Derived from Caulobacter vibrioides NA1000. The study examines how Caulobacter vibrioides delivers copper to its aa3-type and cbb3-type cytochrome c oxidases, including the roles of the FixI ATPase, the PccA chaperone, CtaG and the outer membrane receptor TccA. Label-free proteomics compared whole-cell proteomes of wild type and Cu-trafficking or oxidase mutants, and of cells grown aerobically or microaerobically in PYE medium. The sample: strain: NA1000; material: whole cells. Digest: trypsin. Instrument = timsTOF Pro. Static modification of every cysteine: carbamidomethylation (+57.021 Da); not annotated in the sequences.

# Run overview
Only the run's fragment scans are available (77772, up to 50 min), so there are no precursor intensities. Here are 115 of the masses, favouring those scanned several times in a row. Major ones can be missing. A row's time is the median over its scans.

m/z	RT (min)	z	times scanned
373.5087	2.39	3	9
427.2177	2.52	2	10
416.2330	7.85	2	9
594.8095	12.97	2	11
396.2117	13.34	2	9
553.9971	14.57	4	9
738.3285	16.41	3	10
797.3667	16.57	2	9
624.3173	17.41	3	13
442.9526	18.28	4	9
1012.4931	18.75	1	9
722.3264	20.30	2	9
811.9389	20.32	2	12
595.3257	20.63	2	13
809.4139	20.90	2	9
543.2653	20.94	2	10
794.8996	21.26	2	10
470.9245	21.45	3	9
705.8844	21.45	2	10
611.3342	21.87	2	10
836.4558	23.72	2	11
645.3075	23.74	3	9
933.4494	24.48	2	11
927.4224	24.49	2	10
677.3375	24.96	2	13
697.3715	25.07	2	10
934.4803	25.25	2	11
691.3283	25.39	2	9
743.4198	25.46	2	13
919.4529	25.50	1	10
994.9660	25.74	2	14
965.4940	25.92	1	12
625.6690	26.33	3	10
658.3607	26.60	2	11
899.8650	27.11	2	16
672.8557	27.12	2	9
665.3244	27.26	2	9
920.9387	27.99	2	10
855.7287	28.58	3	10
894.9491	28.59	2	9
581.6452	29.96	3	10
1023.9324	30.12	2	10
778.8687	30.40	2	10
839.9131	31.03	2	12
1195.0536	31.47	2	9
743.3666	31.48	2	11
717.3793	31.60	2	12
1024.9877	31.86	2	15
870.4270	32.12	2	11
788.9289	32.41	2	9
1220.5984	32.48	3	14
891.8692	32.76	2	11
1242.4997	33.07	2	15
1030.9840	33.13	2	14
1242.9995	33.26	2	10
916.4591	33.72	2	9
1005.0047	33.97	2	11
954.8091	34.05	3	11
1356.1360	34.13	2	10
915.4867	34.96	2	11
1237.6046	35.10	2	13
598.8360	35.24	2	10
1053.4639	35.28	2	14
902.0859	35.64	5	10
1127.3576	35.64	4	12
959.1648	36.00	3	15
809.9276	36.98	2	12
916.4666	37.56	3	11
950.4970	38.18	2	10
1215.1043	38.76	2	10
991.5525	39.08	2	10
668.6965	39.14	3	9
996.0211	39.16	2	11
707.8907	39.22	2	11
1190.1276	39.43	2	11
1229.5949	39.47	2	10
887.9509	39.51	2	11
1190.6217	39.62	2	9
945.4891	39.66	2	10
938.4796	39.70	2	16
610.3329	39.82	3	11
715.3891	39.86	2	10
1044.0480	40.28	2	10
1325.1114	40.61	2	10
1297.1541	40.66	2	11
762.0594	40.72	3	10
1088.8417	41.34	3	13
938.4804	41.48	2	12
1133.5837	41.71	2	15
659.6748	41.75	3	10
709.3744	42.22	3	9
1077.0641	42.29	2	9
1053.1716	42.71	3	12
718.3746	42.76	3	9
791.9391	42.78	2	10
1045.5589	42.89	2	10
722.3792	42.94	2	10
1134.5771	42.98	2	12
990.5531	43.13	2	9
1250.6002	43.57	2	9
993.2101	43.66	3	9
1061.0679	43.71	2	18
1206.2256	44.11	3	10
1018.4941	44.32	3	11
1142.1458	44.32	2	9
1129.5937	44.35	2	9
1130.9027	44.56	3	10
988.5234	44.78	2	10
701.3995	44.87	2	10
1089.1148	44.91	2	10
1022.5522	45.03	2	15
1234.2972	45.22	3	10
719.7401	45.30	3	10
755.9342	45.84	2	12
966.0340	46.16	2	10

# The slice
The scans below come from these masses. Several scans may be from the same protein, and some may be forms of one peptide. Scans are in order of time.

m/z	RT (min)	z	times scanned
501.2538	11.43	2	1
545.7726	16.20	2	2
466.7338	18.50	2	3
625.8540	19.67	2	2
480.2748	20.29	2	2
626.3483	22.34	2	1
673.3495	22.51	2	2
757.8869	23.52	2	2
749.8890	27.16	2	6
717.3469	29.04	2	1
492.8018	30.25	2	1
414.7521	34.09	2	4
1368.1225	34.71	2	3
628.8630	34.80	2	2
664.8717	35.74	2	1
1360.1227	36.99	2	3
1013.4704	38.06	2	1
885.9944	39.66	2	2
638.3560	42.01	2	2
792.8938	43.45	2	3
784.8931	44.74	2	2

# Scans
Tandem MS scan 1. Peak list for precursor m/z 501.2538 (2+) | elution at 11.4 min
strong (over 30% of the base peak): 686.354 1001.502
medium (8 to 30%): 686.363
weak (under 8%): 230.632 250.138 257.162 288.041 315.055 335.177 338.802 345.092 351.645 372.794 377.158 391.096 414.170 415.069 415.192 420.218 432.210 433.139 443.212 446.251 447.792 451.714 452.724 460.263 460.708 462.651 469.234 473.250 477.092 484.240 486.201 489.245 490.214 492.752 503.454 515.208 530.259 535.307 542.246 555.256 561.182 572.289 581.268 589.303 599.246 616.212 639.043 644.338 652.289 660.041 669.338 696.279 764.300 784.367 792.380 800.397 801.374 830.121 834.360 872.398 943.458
Assignments: 443.212 y7-NH3²⁺, 451.714 y7²⁺, 460.263 y3, 542.246 b5, 572.289 y4-NH3, 589.303 y4, 669.338 y5-NH3, 686.354 y5, 784.367 y6-NH3, 801.374 y6, 1001.502 precursor
Match: VTDPEERR 0.99

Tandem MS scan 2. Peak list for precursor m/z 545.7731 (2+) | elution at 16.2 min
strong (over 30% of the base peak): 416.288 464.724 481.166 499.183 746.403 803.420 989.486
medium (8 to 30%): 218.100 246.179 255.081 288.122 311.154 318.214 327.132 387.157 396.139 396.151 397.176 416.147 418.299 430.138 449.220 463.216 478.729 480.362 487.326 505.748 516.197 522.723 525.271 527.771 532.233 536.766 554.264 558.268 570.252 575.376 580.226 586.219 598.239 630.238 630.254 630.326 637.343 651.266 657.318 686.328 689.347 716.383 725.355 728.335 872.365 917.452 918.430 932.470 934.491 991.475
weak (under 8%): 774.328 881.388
Assignments: 246.179 y2, 288.122 b3, 327.132 b4-H2O, 416.288 y4, 487.326 y5, 499.183 b6-H2O, 536.766 precursor-H2O²⁺, 586.219 b7-H2O, 746.403 y8, 774.328 b9, 803.420 y9, 932.470 y10, 989.486 y11
Match: TGEGGDSAVAVK 0.99

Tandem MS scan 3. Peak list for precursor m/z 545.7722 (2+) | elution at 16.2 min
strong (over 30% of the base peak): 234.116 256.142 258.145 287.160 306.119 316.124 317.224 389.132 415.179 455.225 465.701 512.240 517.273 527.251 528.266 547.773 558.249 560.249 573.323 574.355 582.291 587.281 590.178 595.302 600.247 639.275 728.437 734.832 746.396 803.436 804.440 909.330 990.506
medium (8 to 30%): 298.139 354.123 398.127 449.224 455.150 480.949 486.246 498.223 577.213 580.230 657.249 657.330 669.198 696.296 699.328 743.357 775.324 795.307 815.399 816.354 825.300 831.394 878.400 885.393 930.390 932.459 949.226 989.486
Same precursor as scan 2 and at about the same time. Shared peaks include that scan's y8, y9, y10 and y11.
Assignments: 317.224 y3, 486.246 y11-H2O²⁺, 574.355 y6, 657.249 b8-H2O, 746.396 y8, 803.436 y9, 932.459 y10, 989.486 y11
Match: TGEGGDSAVAVK 0.99

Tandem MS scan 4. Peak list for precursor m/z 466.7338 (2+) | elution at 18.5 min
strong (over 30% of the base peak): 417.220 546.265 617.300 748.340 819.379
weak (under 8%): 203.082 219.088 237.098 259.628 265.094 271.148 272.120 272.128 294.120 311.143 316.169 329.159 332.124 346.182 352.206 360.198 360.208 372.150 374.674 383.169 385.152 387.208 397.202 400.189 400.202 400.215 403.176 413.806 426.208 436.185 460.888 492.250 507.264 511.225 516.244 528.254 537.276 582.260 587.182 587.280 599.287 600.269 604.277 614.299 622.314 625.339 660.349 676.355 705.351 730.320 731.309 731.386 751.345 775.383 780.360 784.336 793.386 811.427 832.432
Assignments: 316.169 b3, 329.159 y3-NH3, 346.182 y3, 372.150 int EAGN, 374.674 y7²⁺, 387.208 b4, 417.220 y4, 516.244 b5, 528.254 y5-H2O, 546.265 y5, 587.280 b6, 599.287 y6-H2O, 600.269 y6-NH3, 617.300 y6, 731.309 y7-NH3, 748.340 y7, 819.379 y8
Match: LAMAEAGNR 0.99

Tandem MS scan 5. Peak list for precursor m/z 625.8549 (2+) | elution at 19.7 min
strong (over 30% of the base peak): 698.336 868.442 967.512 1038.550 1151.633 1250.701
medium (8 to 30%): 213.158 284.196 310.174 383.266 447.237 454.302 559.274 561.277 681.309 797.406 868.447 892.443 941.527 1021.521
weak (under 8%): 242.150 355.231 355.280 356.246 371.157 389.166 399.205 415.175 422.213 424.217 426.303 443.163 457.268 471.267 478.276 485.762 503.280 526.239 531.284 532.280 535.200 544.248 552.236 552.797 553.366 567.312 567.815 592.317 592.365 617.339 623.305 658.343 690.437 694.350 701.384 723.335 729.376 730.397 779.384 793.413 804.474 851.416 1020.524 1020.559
Assignments: 213.158 b2, 242.150 int AVA, 284.196 b3, 310.174 y2, 355.231 int LAVA, 383.266 b4, 389.166 int HNH, 399.205 y6²⁺, 415.175 int NHY, 422.213 int AVHN, 447.237 y3, 454.302 b5, 471.267 b9²⁺, 544.248 y4-NH3, 552.797 b10²⁺, 553.366 b6, 561.277 y4, 567.815 y10-NH3²⁺, 617.339 precursor-NH3²⁺, 681.309 y5-NH3, 690.437 b7, 698.336 y5, 797.406 y6, 804.474 b8, 851.416 y7-NH3, 868.442 y7, 941.527 b9, 967.512 y8, 1021.521 y9-NH3, 1038.550 y9, 1151.633 y10, 1250.701 precursor
Match: VLAVAVHNHYK 0.99

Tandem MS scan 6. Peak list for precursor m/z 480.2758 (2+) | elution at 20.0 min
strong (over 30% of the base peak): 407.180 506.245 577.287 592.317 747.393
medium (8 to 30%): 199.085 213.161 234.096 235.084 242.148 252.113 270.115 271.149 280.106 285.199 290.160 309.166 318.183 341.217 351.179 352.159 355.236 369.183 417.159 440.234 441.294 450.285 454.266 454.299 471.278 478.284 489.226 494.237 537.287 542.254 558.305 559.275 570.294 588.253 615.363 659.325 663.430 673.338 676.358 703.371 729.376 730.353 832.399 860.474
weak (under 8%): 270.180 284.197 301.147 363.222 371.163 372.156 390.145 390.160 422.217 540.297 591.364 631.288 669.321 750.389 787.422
Compared with scan 5, the neutral mass is about 291.16 Da lighter. The peaks in common include that scan's b2, b3 and b5. Shifted by that mass: scan 5's y5 to 407.180 (y3 here), y6 to 506.245 (y4 here), y7 to 577.287 (y5 here), y8 to 676.358 (y6 here), y9 to 747.393 (y7 here).
Assignments: 213.161 b2, 270.180 int VAV, 284.197 b3, 341.217 int AVAV, 351.179 int VHN, 355.236 int LAVA, 407.180 y3, 422.217 int AVHN, 454.299 b5, 471.278 precursor-H2O²⁺, 489.226 y4-NH3, 506.245 y4, 577.287 y5, 659.325 y6-NH3, 676.358 y6, 730.353 y7-NH3, 747.393 y7, 860.474 y8
Match: VLAVAVHNH 0.99

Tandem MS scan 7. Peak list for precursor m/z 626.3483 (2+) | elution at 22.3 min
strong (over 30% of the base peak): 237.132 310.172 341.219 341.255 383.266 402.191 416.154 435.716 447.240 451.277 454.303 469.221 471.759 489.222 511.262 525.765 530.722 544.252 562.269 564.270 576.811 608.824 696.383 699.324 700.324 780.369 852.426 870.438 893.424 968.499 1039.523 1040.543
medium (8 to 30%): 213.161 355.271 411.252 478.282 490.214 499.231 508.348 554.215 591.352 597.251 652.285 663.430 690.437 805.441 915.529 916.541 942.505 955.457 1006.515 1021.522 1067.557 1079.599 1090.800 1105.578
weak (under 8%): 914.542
Compared with scan 5, this peptide measures about 0.99 Da heavier. Shared peaks include that scan's b2, b4, b5, b7, y2 and y3. Shifted by that mass, divided by the ion's charge: scan 5's b9 to 942.505, b9²⁺ to 471.759, y4 to 562.269, y5 to 699.324, y8 to 968.499.
Assignments: 213.161 b2, 310.172 y2, 341.219 int AVAV, 355.271 a4, 383.266 b4, 416.154 int N[Deamidated]HY, 447.240 y3, 454.303 b5, 471.759 b9²⁺, 489.222 int VHN[Deamidated]H, 544.252 y4-H2O, 562.269 y4, 576.811 y10²⁺, 690.437 b7, 699.324 y5, 805.441 b8, 942.505 b9, 968.499 y8, 1039.523 y9, 1105.578 b10
Match: VLAVAVHN[Deamidated]HYK 0.98

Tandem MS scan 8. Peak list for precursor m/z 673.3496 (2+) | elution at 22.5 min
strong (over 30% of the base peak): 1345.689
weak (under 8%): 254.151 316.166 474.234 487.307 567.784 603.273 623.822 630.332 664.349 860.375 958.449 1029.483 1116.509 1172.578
Assignments: 474.234 y4, 623.822 y11²⁺, 630.332 y5, 664.349 precursor-H2O²⁺, 958.449 y8-NH3, 1029.483 y9-NH3, 1116.509 y10-NH3, 1345.689 precursor
Match: VISAVMDRPSDR 0.90

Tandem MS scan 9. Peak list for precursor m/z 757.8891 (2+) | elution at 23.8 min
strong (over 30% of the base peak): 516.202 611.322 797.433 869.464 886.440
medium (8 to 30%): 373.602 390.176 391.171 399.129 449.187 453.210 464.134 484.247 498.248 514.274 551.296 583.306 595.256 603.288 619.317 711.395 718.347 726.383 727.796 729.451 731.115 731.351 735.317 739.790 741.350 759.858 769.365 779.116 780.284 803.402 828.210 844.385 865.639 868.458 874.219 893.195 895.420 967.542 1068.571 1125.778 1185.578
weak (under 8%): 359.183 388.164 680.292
Assignments: 390.176 b3, 514.274 y5, 583.306 b6-CH4SO, 611.322 y6, 619.317 y13-NH3²⁺, 718.347 b7, 797.433 y8, 868.458 y9, 886.440 b9-H2O, 967.542 y10, 1068.571 y11
Match: IM[Oxidation]EGTVASVPPQGGR 0.99

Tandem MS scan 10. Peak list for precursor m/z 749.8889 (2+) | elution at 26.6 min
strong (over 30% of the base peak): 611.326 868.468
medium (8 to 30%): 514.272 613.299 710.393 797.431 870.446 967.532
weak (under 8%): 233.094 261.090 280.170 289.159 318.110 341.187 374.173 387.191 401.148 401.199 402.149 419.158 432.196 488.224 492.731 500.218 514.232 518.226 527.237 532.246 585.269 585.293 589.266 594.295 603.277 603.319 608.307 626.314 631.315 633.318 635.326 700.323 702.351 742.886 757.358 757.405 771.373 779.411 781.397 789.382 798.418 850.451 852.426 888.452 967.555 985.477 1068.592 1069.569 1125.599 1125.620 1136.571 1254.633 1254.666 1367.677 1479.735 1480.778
Against scan 9, the neutral mass is about 16.00 Da lighter. Recurring here: that scan's y5, y6, y8, y9, y10 and y11. Moved by the same mass: scan 9's b3 to 374.173, b7 to 702.351.
Assignments: 233.094 int ME-CO, 261.090 int ME, 289.159 y3, 318.110 int MEG, 374.173 b3, 419.158 int MEGT, 514.232 b5-H2O, 514.272 y5, 532.246 b5, 594.295 y6-NH3, 603.319 a6, 611.326 y6, 613.299 b6-H2O, 631.315 b6, 702.351 b7, 710.393 y7, 771.373 b8-H2O, 779.411 y8-H2O, 789.382 b8, 797.431 y8, 850.451 y9-H2O, 868.468 y9, 870.446 b9-H2O, 888.452 b9, 967.532 y10, 1068.592 y11, 1125.599 y12, 1254.633 y13, 1367.677 y14-H2O
Match: IMEGTVASVPPQGGR 0.99

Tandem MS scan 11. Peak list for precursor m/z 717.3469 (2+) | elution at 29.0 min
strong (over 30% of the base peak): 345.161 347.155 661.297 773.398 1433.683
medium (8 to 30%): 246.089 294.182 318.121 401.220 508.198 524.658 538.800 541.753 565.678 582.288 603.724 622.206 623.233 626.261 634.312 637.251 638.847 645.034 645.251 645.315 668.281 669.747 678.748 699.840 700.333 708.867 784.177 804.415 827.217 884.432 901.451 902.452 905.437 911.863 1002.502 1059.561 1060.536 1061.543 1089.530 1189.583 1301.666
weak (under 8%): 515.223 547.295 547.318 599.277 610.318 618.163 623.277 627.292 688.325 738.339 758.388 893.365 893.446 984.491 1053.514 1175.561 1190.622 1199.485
Assignments: 246.089 b2, 318.121 y2-NH3, 345.161 b3, 515.223 b5-H2O, 547.295 y4, 661.297 b6, 773.398 y6, 884.432 y7-NH3, 901.451 y7, 984.491 y8-H2O, 1002.502 y8, 1089.530 y9, 1433.683 precursor
Match: NMVSTQPELVCR 0.99

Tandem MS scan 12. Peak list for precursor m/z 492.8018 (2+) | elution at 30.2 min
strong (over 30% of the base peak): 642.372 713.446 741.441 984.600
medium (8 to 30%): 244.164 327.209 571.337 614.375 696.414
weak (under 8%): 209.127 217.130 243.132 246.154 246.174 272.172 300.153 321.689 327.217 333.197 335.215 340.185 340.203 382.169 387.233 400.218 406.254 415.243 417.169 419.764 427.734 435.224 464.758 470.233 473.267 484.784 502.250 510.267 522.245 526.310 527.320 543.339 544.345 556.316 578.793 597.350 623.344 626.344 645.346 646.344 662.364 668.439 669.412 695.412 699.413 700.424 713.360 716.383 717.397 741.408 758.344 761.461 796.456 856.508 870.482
Assignments: 244.164 y2, 321.689 b6²⁺, 327.217 b3, 406.254 b4-H2O, 543.339 a5, 571.337 b5, 614.375 a6, 642.372 b6, 713.446 a7, 741.441 b7, 984.600 precursor
Match: RIGPFAVPK 0.90

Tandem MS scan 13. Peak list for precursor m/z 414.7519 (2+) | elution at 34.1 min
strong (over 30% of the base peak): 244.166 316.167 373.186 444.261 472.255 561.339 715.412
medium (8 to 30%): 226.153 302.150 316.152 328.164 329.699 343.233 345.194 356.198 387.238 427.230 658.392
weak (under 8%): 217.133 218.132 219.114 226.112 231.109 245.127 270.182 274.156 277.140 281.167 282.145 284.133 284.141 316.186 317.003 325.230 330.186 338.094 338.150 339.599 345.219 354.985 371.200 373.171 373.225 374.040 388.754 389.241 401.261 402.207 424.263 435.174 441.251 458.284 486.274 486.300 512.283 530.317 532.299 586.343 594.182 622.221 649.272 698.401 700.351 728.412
Assignments: 226.153 y2-H2O, 244.166 y2, 302.150 int GPF, 316.167 int PFA, 329.699 y6²⁺, 343.233 y3, 373.186 int GPFA, 486.274 b5, 512.283 int PFAVP, 561.339 y5, 658.392 y6, 715.412 y7
Match: IGPFAVPK 0.99

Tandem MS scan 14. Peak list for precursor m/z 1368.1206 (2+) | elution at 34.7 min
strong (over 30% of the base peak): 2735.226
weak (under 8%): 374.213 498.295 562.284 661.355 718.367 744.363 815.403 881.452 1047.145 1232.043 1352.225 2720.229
Assignments: 374.213 y4, 562.284 b5, 661.355 b6, 718.367 b7, 744.363 y8, 815.403 y9, 881.452 b8, 2735.226 precursor
Match: IYGEVVGYAANSDGYDM[Oxidation]VAPSGEGAAR 0.90

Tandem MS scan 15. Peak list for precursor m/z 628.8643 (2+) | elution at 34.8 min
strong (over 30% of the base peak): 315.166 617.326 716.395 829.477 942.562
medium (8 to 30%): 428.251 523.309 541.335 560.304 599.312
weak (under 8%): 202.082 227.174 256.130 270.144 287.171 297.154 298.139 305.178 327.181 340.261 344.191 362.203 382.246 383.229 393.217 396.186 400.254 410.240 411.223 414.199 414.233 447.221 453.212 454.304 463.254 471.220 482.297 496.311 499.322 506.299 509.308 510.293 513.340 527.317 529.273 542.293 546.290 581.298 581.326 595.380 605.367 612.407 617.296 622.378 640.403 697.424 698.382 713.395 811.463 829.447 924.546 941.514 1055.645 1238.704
Assignments: 202.082 b2, 227.174 int IL, 256.130 int GPT, 287.171 a3, 297.154 b3-H2O, 298.139 b3-NH3, 305.178 y3, 315.166 b3, 340.261 int ILL, 344.191 y4-H2O, 362.203 y4, 400.254 a4, 410.240 b4-H2O, 411.223 b4-NH3, 414.199 int PTGTG, 428.251 b4, 454.304 int NILL, 463.254 y5, 513.340 a5, 541.335 b5, 542.293 y6-H2O, 560.304 y6, 599.312 y7-H2O, 612.407 a6, 617.326 y7, 640.403 b6, 697.424 b7, 698.382 y8-H2O, 716.395 y8, 811.463 y9-H2O, 829.477 y9, 924.546 y10-H2O, 942.562 y10, 1055.645 y11
Match: SNILLVGPTGTGK 0.99

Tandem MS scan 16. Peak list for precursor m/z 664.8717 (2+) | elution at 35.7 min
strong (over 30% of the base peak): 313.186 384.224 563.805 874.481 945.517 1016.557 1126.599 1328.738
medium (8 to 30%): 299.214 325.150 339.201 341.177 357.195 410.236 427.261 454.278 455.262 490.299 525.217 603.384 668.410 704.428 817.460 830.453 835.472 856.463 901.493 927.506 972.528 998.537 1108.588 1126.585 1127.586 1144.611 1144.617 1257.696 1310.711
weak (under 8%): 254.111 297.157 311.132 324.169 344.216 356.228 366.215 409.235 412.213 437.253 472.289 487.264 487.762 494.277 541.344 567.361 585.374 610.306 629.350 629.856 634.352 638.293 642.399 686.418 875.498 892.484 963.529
Assignments: 313.186 b4, 356.228 a5, 366.215 b5-H2O, 384.224 b5, 563.805 y13-H2O²⁺, 629.350 y14²⁺, 629.856 y14²⁺ 13C, 927.506 y10-H2O, 945.517 y10, 998.537 y11-H2O, 1016.557 y11, 1126.599 y13-H2O, 1127.586 y13-NH3, 1144.611 y13, 1257.696 y14, 1328.738 precursor
Match: ALAGAGSQGALASVR 0.25

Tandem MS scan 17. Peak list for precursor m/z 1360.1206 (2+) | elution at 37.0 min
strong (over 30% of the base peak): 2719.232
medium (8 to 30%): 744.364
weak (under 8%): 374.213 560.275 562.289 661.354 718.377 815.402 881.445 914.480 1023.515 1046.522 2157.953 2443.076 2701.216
Compared with scan 14, this peptide measures about 16.00 Da lighter. The peaks in common include that scan's b5, b6, b7, b8, y4, y8 and y9.
Assignments: 374.213 y4, 560.275 y6, 562.289 b5, 661.354 b6, 718.377 b7, 744.364 y8, 815.402 y9, 881.445 b8, 914.480 y10, 1023.515 b10, 2157.953 y22, 2443.076 y25, 2719.232 precursor
Match: IYGEVVGYAANSDGYDMVAPSGEGAAR 0.90

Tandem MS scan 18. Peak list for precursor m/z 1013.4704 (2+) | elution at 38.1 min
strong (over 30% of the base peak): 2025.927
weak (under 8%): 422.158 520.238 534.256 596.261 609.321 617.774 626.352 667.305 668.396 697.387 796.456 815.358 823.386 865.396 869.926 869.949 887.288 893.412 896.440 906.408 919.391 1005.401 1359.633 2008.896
Assignments: 596.261 b5, 667.305 b6, 906.408 y7, 1359.633 y11, 2025.927 precursor
Match: CQVHAAPQIDWEAMVDR 0.60

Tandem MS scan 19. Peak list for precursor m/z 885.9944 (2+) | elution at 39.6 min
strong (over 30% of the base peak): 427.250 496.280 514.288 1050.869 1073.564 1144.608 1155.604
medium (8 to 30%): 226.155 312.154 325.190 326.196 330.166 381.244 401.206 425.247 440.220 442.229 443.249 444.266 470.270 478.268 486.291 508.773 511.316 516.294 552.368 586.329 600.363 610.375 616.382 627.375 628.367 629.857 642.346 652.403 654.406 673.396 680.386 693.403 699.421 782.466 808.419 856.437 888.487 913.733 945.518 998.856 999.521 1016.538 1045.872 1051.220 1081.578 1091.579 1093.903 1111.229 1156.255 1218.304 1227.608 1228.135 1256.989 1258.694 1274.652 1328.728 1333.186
Assignments: 312.154 b3-H2O, 330.166 b3, 425.247 b4-H2O, 443.249 b4, 486.291 a5, 496.280 b5-H2O, 508.773 y11²⁺, 514.288 b5, 616.382 y6, 627.375 b6, 673.396 y7, 680.386 b7-H2O, 888.487 y9, 945.518 y10, 999.521 y11-NH3, 1016.538 y11, 1073.564 y12, 1144.608 y13, 1155.604 b13, 1328.728 y15
Match: SLELALAGAGSQGALASVR 0.99

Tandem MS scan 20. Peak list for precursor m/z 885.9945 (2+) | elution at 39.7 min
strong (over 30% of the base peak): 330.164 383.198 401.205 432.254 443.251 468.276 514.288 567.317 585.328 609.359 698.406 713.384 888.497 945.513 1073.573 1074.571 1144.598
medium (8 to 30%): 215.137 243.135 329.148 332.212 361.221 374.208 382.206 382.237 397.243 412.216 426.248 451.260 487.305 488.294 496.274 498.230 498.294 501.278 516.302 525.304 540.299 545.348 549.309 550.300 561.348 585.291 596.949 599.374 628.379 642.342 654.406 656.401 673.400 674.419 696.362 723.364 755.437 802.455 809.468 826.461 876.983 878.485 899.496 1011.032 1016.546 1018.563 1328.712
Same precursor as scan 19 and at about the same time. Recurring here: that scan's b5, y7, y9, y10, y11, y12, y13 and y15.
Assignments: 215.137 int LE-CO, 243.135 int LE, 330.164 b3, 361.221 y3, 432.254 y4, 443.251 b4, 496.274 b5-H2O, 514.288 b5, 545.348 y5, 609.359 b6-H2O, 673.400 y7, 698.406 b7, 755.437 b8, 826.461 b9, 876.983 precursor-H2O²⁺, 888.497 y9, 945.513 y10, 1016.546 y11, 1073.573 y12, 1074.571 y12 13C, 1144.598 y13, 1328.712 y15
Match: SLELALAGAGSQGALASVR 0.99

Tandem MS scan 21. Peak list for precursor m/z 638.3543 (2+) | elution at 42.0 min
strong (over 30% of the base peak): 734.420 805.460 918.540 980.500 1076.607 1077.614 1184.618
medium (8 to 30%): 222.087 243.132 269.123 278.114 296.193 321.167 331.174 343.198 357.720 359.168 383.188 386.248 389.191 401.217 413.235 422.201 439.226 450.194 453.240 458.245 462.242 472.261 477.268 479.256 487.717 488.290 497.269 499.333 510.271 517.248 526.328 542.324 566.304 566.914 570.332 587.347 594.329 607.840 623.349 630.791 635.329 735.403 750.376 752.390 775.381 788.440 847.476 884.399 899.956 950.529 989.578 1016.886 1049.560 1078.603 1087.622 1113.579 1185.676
Assignments: 269.123 b3-H2O, 343.198 int SALA, 453.240 b5-H2O, 488.290 y4, 570.332 y5-NH3, 587.347 y5, 594.329 y11-NH3²⁺, 734.420 y6, 788.440 b8, 805.460 y7, 918.540 y8, 989.578 y9, 1076.607 y10, 1077.614 y10 13C
Match: AQSALAFVAELR 0.99

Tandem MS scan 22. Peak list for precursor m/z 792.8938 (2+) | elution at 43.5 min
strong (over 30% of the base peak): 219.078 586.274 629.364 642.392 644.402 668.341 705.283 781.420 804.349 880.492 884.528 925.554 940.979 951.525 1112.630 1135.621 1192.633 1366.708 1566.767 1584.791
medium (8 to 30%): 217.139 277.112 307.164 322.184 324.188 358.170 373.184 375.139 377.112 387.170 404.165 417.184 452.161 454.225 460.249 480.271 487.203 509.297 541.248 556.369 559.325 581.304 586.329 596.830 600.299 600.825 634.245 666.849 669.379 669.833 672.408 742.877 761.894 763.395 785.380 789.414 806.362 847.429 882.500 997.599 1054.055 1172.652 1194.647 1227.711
Assignments: 219.078 b2, 375.139 b4-H2O, 581.304 y4, 596.830 y11²⁺, 634.245 b7, 668.341 y5, 705.283 b8, 763.395 y6-H2O, 781.420 y6, 804.349 b9, 880.492 y7, 951.525 y8, 1135.621 y10, 1192.633 y11, 1366.708 y13
Match: AM[Oxidation]SSGPSAVLSTWFK 0.99

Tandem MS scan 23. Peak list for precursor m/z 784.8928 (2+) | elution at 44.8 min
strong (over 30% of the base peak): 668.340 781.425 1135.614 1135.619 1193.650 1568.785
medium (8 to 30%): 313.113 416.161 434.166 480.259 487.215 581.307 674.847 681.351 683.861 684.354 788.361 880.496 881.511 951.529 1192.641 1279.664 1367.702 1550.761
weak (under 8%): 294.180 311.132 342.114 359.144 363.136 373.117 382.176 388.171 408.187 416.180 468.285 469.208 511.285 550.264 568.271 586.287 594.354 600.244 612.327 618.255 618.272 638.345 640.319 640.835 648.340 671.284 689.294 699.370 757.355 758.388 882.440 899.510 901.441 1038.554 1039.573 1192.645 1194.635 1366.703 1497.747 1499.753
Against scan 22, the neutral mass is about 16.00 Da lighter. Shared peaks include scan 22's y4, y5, y6, y7, y8, y10, y11 and y13. Shifted by that mass: scan 22's b7 to 618.255, b8 to 689.294, b9 to 788.361.
Assignments: 294.180 y2, 359.144 b4-H2O, 363.136 int MSSG, 416.161 b5-H2O, 434.166 b5, 468.285 int PSAVL, 480.259 y3, 581.307 y4, 600.244 b7-H2O, 618.255 b7, 668.340 y5, 671.284 b8-H2O, 674.847 y13-H2O²⁺, 683.861 y13²⁺, 689.294 b8, 781.425 y6, 788.361 b9, 880.496 y7, 901.441 b10, 951.529 y8, 1038.554 y9, 1135.614 y10, 1192.641 y11, 1193.650 y11 13C, 1279.664 y12, 1366.703 y13, 1497.747 y14, 1568.785 precursor
Match: AMSSGPSAVLSTWFK 0.99

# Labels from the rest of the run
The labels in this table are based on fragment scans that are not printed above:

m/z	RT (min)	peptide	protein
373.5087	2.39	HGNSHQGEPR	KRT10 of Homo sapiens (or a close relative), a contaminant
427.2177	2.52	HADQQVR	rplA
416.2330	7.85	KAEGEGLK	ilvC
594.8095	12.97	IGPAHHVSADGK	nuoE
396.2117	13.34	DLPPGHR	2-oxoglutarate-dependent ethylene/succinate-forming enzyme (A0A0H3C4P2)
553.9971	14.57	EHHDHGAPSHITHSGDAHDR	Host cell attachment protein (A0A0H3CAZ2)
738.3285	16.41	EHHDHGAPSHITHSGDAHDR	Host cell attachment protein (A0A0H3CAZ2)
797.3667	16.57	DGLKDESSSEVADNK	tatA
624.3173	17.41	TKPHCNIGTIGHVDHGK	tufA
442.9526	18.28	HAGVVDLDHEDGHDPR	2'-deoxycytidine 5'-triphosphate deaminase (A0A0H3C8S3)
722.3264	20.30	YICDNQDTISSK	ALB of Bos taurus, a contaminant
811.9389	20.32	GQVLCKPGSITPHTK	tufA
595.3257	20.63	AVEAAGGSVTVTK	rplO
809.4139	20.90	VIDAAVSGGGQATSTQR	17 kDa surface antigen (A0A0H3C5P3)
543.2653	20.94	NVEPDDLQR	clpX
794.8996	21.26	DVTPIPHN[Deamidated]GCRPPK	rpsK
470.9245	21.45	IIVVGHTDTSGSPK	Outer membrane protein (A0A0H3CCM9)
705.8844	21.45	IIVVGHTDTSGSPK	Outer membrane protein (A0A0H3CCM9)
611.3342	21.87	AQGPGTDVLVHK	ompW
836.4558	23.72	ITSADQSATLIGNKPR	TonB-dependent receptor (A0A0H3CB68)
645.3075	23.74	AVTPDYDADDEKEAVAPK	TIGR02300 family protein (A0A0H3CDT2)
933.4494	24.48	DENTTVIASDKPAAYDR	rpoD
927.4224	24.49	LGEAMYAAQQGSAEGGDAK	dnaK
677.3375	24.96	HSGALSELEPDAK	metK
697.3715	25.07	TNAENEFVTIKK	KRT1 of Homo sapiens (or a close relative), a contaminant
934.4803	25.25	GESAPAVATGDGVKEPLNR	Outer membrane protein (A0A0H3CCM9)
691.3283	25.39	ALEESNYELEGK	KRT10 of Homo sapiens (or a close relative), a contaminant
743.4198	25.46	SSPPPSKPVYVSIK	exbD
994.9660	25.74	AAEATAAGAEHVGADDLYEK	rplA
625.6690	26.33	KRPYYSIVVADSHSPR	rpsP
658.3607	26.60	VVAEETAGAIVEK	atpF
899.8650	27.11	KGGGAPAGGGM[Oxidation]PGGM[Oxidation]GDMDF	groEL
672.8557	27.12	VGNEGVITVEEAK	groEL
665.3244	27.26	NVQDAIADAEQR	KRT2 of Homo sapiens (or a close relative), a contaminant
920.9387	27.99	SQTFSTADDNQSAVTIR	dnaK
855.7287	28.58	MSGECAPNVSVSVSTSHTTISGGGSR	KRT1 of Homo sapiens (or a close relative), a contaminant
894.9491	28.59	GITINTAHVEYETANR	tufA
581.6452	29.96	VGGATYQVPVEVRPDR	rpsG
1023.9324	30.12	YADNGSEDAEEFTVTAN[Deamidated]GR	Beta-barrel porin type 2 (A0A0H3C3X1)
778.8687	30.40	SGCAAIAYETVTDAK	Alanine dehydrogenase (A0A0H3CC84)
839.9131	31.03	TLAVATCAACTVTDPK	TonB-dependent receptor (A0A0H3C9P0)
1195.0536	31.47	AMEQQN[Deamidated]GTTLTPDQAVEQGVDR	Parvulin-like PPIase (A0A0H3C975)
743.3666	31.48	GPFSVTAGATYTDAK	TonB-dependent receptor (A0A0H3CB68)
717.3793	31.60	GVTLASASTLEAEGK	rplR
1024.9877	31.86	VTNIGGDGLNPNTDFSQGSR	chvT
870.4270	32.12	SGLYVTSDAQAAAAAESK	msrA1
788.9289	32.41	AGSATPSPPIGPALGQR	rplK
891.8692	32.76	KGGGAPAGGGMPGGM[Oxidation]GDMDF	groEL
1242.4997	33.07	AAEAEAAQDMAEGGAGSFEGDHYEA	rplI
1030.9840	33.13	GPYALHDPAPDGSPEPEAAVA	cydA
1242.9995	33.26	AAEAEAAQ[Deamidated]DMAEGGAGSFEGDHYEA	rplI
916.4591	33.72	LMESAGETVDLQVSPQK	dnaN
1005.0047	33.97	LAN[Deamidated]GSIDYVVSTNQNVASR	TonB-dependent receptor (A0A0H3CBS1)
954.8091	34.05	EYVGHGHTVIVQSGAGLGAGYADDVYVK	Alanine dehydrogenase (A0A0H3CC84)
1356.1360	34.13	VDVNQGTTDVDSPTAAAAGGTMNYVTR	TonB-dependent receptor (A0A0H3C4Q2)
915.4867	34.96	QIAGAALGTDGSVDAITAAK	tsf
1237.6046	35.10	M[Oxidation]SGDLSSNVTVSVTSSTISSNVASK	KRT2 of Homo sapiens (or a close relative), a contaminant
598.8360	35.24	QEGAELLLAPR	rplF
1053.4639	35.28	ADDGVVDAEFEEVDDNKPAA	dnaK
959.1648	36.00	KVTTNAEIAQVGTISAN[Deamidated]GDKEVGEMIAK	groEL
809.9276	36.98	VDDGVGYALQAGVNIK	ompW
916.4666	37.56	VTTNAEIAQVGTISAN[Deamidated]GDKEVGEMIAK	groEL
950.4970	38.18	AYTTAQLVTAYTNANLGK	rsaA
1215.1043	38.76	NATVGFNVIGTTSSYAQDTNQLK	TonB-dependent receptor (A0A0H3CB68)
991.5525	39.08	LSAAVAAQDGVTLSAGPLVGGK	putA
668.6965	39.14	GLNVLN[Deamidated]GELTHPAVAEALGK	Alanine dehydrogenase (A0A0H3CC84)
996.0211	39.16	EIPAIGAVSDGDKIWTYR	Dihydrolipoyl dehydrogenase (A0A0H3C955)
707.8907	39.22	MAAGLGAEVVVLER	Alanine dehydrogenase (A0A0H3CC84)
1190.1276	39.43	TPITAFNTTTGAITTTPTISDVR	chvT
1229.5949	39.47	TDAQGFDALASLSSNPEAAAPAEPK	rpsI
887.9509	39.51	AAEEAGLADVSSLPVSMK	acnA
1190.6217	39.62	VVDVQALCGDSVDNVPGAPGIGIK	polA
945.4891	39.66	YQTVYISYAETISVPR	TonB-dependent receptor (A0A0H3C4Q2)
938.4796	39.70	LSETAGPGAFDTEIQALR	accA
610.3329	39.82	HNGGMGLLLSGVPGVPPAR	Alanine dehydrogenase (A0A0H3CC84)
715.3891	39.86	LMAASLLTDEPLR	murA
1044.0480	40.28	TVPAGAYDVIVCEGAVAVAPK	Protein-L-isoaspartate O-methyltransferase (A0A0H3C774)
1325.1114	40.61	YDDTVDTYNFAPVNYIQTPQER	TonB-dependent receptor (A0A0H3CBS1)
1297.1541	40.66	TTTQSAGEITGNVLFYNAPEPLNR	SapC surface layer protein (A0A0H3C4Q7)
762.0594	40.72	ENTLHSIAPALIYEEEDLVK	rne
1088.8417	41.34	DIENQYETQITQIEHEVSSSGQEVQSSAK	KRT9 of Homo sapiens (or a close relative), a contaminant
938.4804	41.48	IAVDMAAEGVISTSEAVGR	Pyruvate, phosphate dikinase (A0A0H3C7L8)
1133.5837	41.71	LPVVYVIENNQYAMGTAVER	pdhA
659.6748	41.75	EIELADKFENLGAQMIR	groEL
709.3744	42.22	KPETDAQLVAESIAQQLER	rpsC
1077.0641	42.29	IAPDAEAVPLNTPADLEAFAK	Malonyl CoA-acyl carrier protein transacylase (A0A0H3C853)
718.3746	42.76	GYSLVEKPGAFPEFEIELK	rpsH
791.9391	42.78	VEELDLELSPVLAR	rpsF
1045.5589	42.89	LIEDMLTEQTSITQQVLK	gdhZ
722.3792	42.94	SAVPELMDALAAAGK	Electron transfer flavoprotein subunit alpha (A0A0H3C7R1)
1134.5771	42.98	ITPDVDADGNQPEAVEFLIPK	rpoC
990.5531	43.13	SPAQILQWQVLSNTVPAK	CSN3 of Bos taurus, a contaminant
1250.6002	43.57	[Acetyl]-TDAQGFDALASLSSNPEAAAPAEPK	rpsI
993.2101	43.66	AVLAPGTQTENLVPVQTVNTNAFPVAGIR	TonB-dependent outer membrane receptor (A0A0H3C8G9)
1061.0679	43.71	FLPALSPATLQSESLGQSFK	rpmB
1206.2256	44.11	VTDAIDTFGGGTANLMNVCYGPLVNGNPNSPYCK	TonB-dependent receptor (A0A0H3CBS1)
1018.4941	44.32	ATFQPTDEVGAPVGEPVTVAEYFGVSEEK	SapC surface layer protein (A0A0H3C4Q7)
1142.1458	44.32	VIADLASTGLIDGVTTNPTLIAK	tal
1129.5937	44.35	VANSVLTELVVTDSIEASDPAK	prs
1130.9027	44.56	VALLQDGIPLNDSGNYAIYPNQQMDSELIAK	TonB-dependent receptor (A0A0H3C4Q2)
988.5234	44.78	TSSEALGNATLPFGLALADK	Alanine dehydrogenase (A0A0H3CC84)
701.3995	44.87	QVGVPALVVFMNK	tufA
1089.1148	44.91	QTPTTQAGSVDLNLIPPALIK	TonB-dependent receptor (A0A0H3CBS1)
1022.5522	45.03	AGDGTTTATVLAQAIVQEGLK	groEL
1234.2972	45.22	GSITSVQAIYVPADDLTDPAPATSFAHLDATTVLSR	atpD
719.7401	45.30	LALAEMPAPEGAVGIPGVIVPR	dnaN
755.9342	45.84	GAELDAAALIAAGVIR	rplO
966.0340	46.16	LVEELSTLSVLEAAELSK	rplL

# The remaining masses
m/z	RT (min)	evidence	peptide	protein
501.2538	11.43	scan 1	VTDPEERR	clpX
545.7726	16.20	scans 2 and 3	TGEGGDSAVAVK	Uncharacterized protein (A0A0H3CA54)
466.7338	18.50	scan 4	LAMAEAGNR	3-oxoacyl-[acyl-carrier-protein] synthase 1 (A0A0H3CCM3)
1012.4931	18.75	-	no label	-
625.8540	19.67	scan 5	VLAVAVHNHYK	clpX
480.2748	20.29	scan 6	VLAVAVHNH	clpX
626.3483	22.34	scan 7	VLAVAVHN[Deamidated]HYK	clpX
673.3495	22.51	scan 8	VISAVMDRPSDR	Uncharacterized protein (A0A0H3CA54)
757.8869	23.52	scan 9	IM[Oxidation]EGTVASVPPQGGR	clpX
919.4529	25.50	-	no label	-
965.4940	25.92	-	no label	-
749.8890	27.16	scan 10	IMEGTVASVPPQGGR	clpX
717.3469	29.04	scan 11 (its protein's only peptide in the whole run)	NMVSTQPELVCR	LysR-family transcriptional regulator (A0A0H3C926) (rests on one peptide)
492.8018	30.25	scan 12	RIGPFAVPK	3-oxoacyl-[acyl-carrier-protein] synthase 1 (A0A0H3CCM3)
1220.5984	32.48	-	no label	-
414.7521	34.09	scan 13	IGPFAVPK	3-oxoacyl-[acyl-carrier-protein] synthase 1 (A0A0H3CCM3)
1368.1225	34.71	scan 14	IYGEVVGYAANSDGYDM[Oxidation]VAPSGEGAAR	3-oxoacyl-[acyl-carrier-protein] synthase 1 (A0A0H3CCM3)
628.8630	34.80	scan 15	SNILLVGPTGTGK	clpX
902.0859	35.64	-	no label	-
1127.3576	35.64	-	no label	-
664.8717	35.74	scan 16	ALAGAGSQGALASVR (only a guess)	Uncharacterized protein (A0A0H3CA54), if the peptide is right
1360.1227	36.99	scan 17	IYGEVVGYAANSDGYDMVAPSGEGAAR	3-oxoacyl-[acyl-carrier-protein] synthase 1 (A0A0H3CCM3)
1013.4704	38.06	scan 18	CQVHAAPQIDWEAMVDR (uncertain)	3-oxoacyl-[acyl-carrier-protein] synthase 1 (A0A0H3CCM3), if the peptide is right
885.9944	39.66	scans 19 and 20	SLELALAGAGSQGALASVR	Uncharacterized protein (A0A0H3CA54)
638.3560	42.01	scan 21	AQSALAFVAELR	Uncharacterized protein (A0A0H3CA54)
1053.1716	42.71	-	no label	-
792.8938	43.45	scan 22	AM[Oxidation]SSGPSAVLSTWFK	3-oxoacyl-[acyl-carrier-protein] synthase 1 (A0A0H3CCM3)
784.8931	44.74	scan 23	AMSSGPSAVLSTWFK	3-oxoacyl-[acyl-carrier-protein] synthase 1 (A0A0H3CCM3)

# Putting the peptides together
- Scans 1, 5, 6, 7, 9, 10 and 15: 5 peptides of ATP-dependent Clp protease ATP-binding subunit ClpX (clpX, B8GX14). These scans cover residues 86-96, 112-124, 213-227 and 272-279 of its 420 residues.
- Scans 2, 3, 8, 19, 20 and 21: 4 peptides of Uncharacterized protein (CCNA_02852, A0A0H3CA54). These scans cover residues 39-57, 229-240, 367-378 and 414-425 of its 456 residues. Scan 16 may belong here too.
- Scans 4, 12, 13, 14, 17, 22 and 23: 5 peptides of 3-oxoacyl-[acyl-carrier-protein] synthase 1 (CCNA_03835, A0A0H3CCM3). These scans cover residues 126-149, 251-277 and 281-289 of its 403 residues. Scan 18 may belong here too.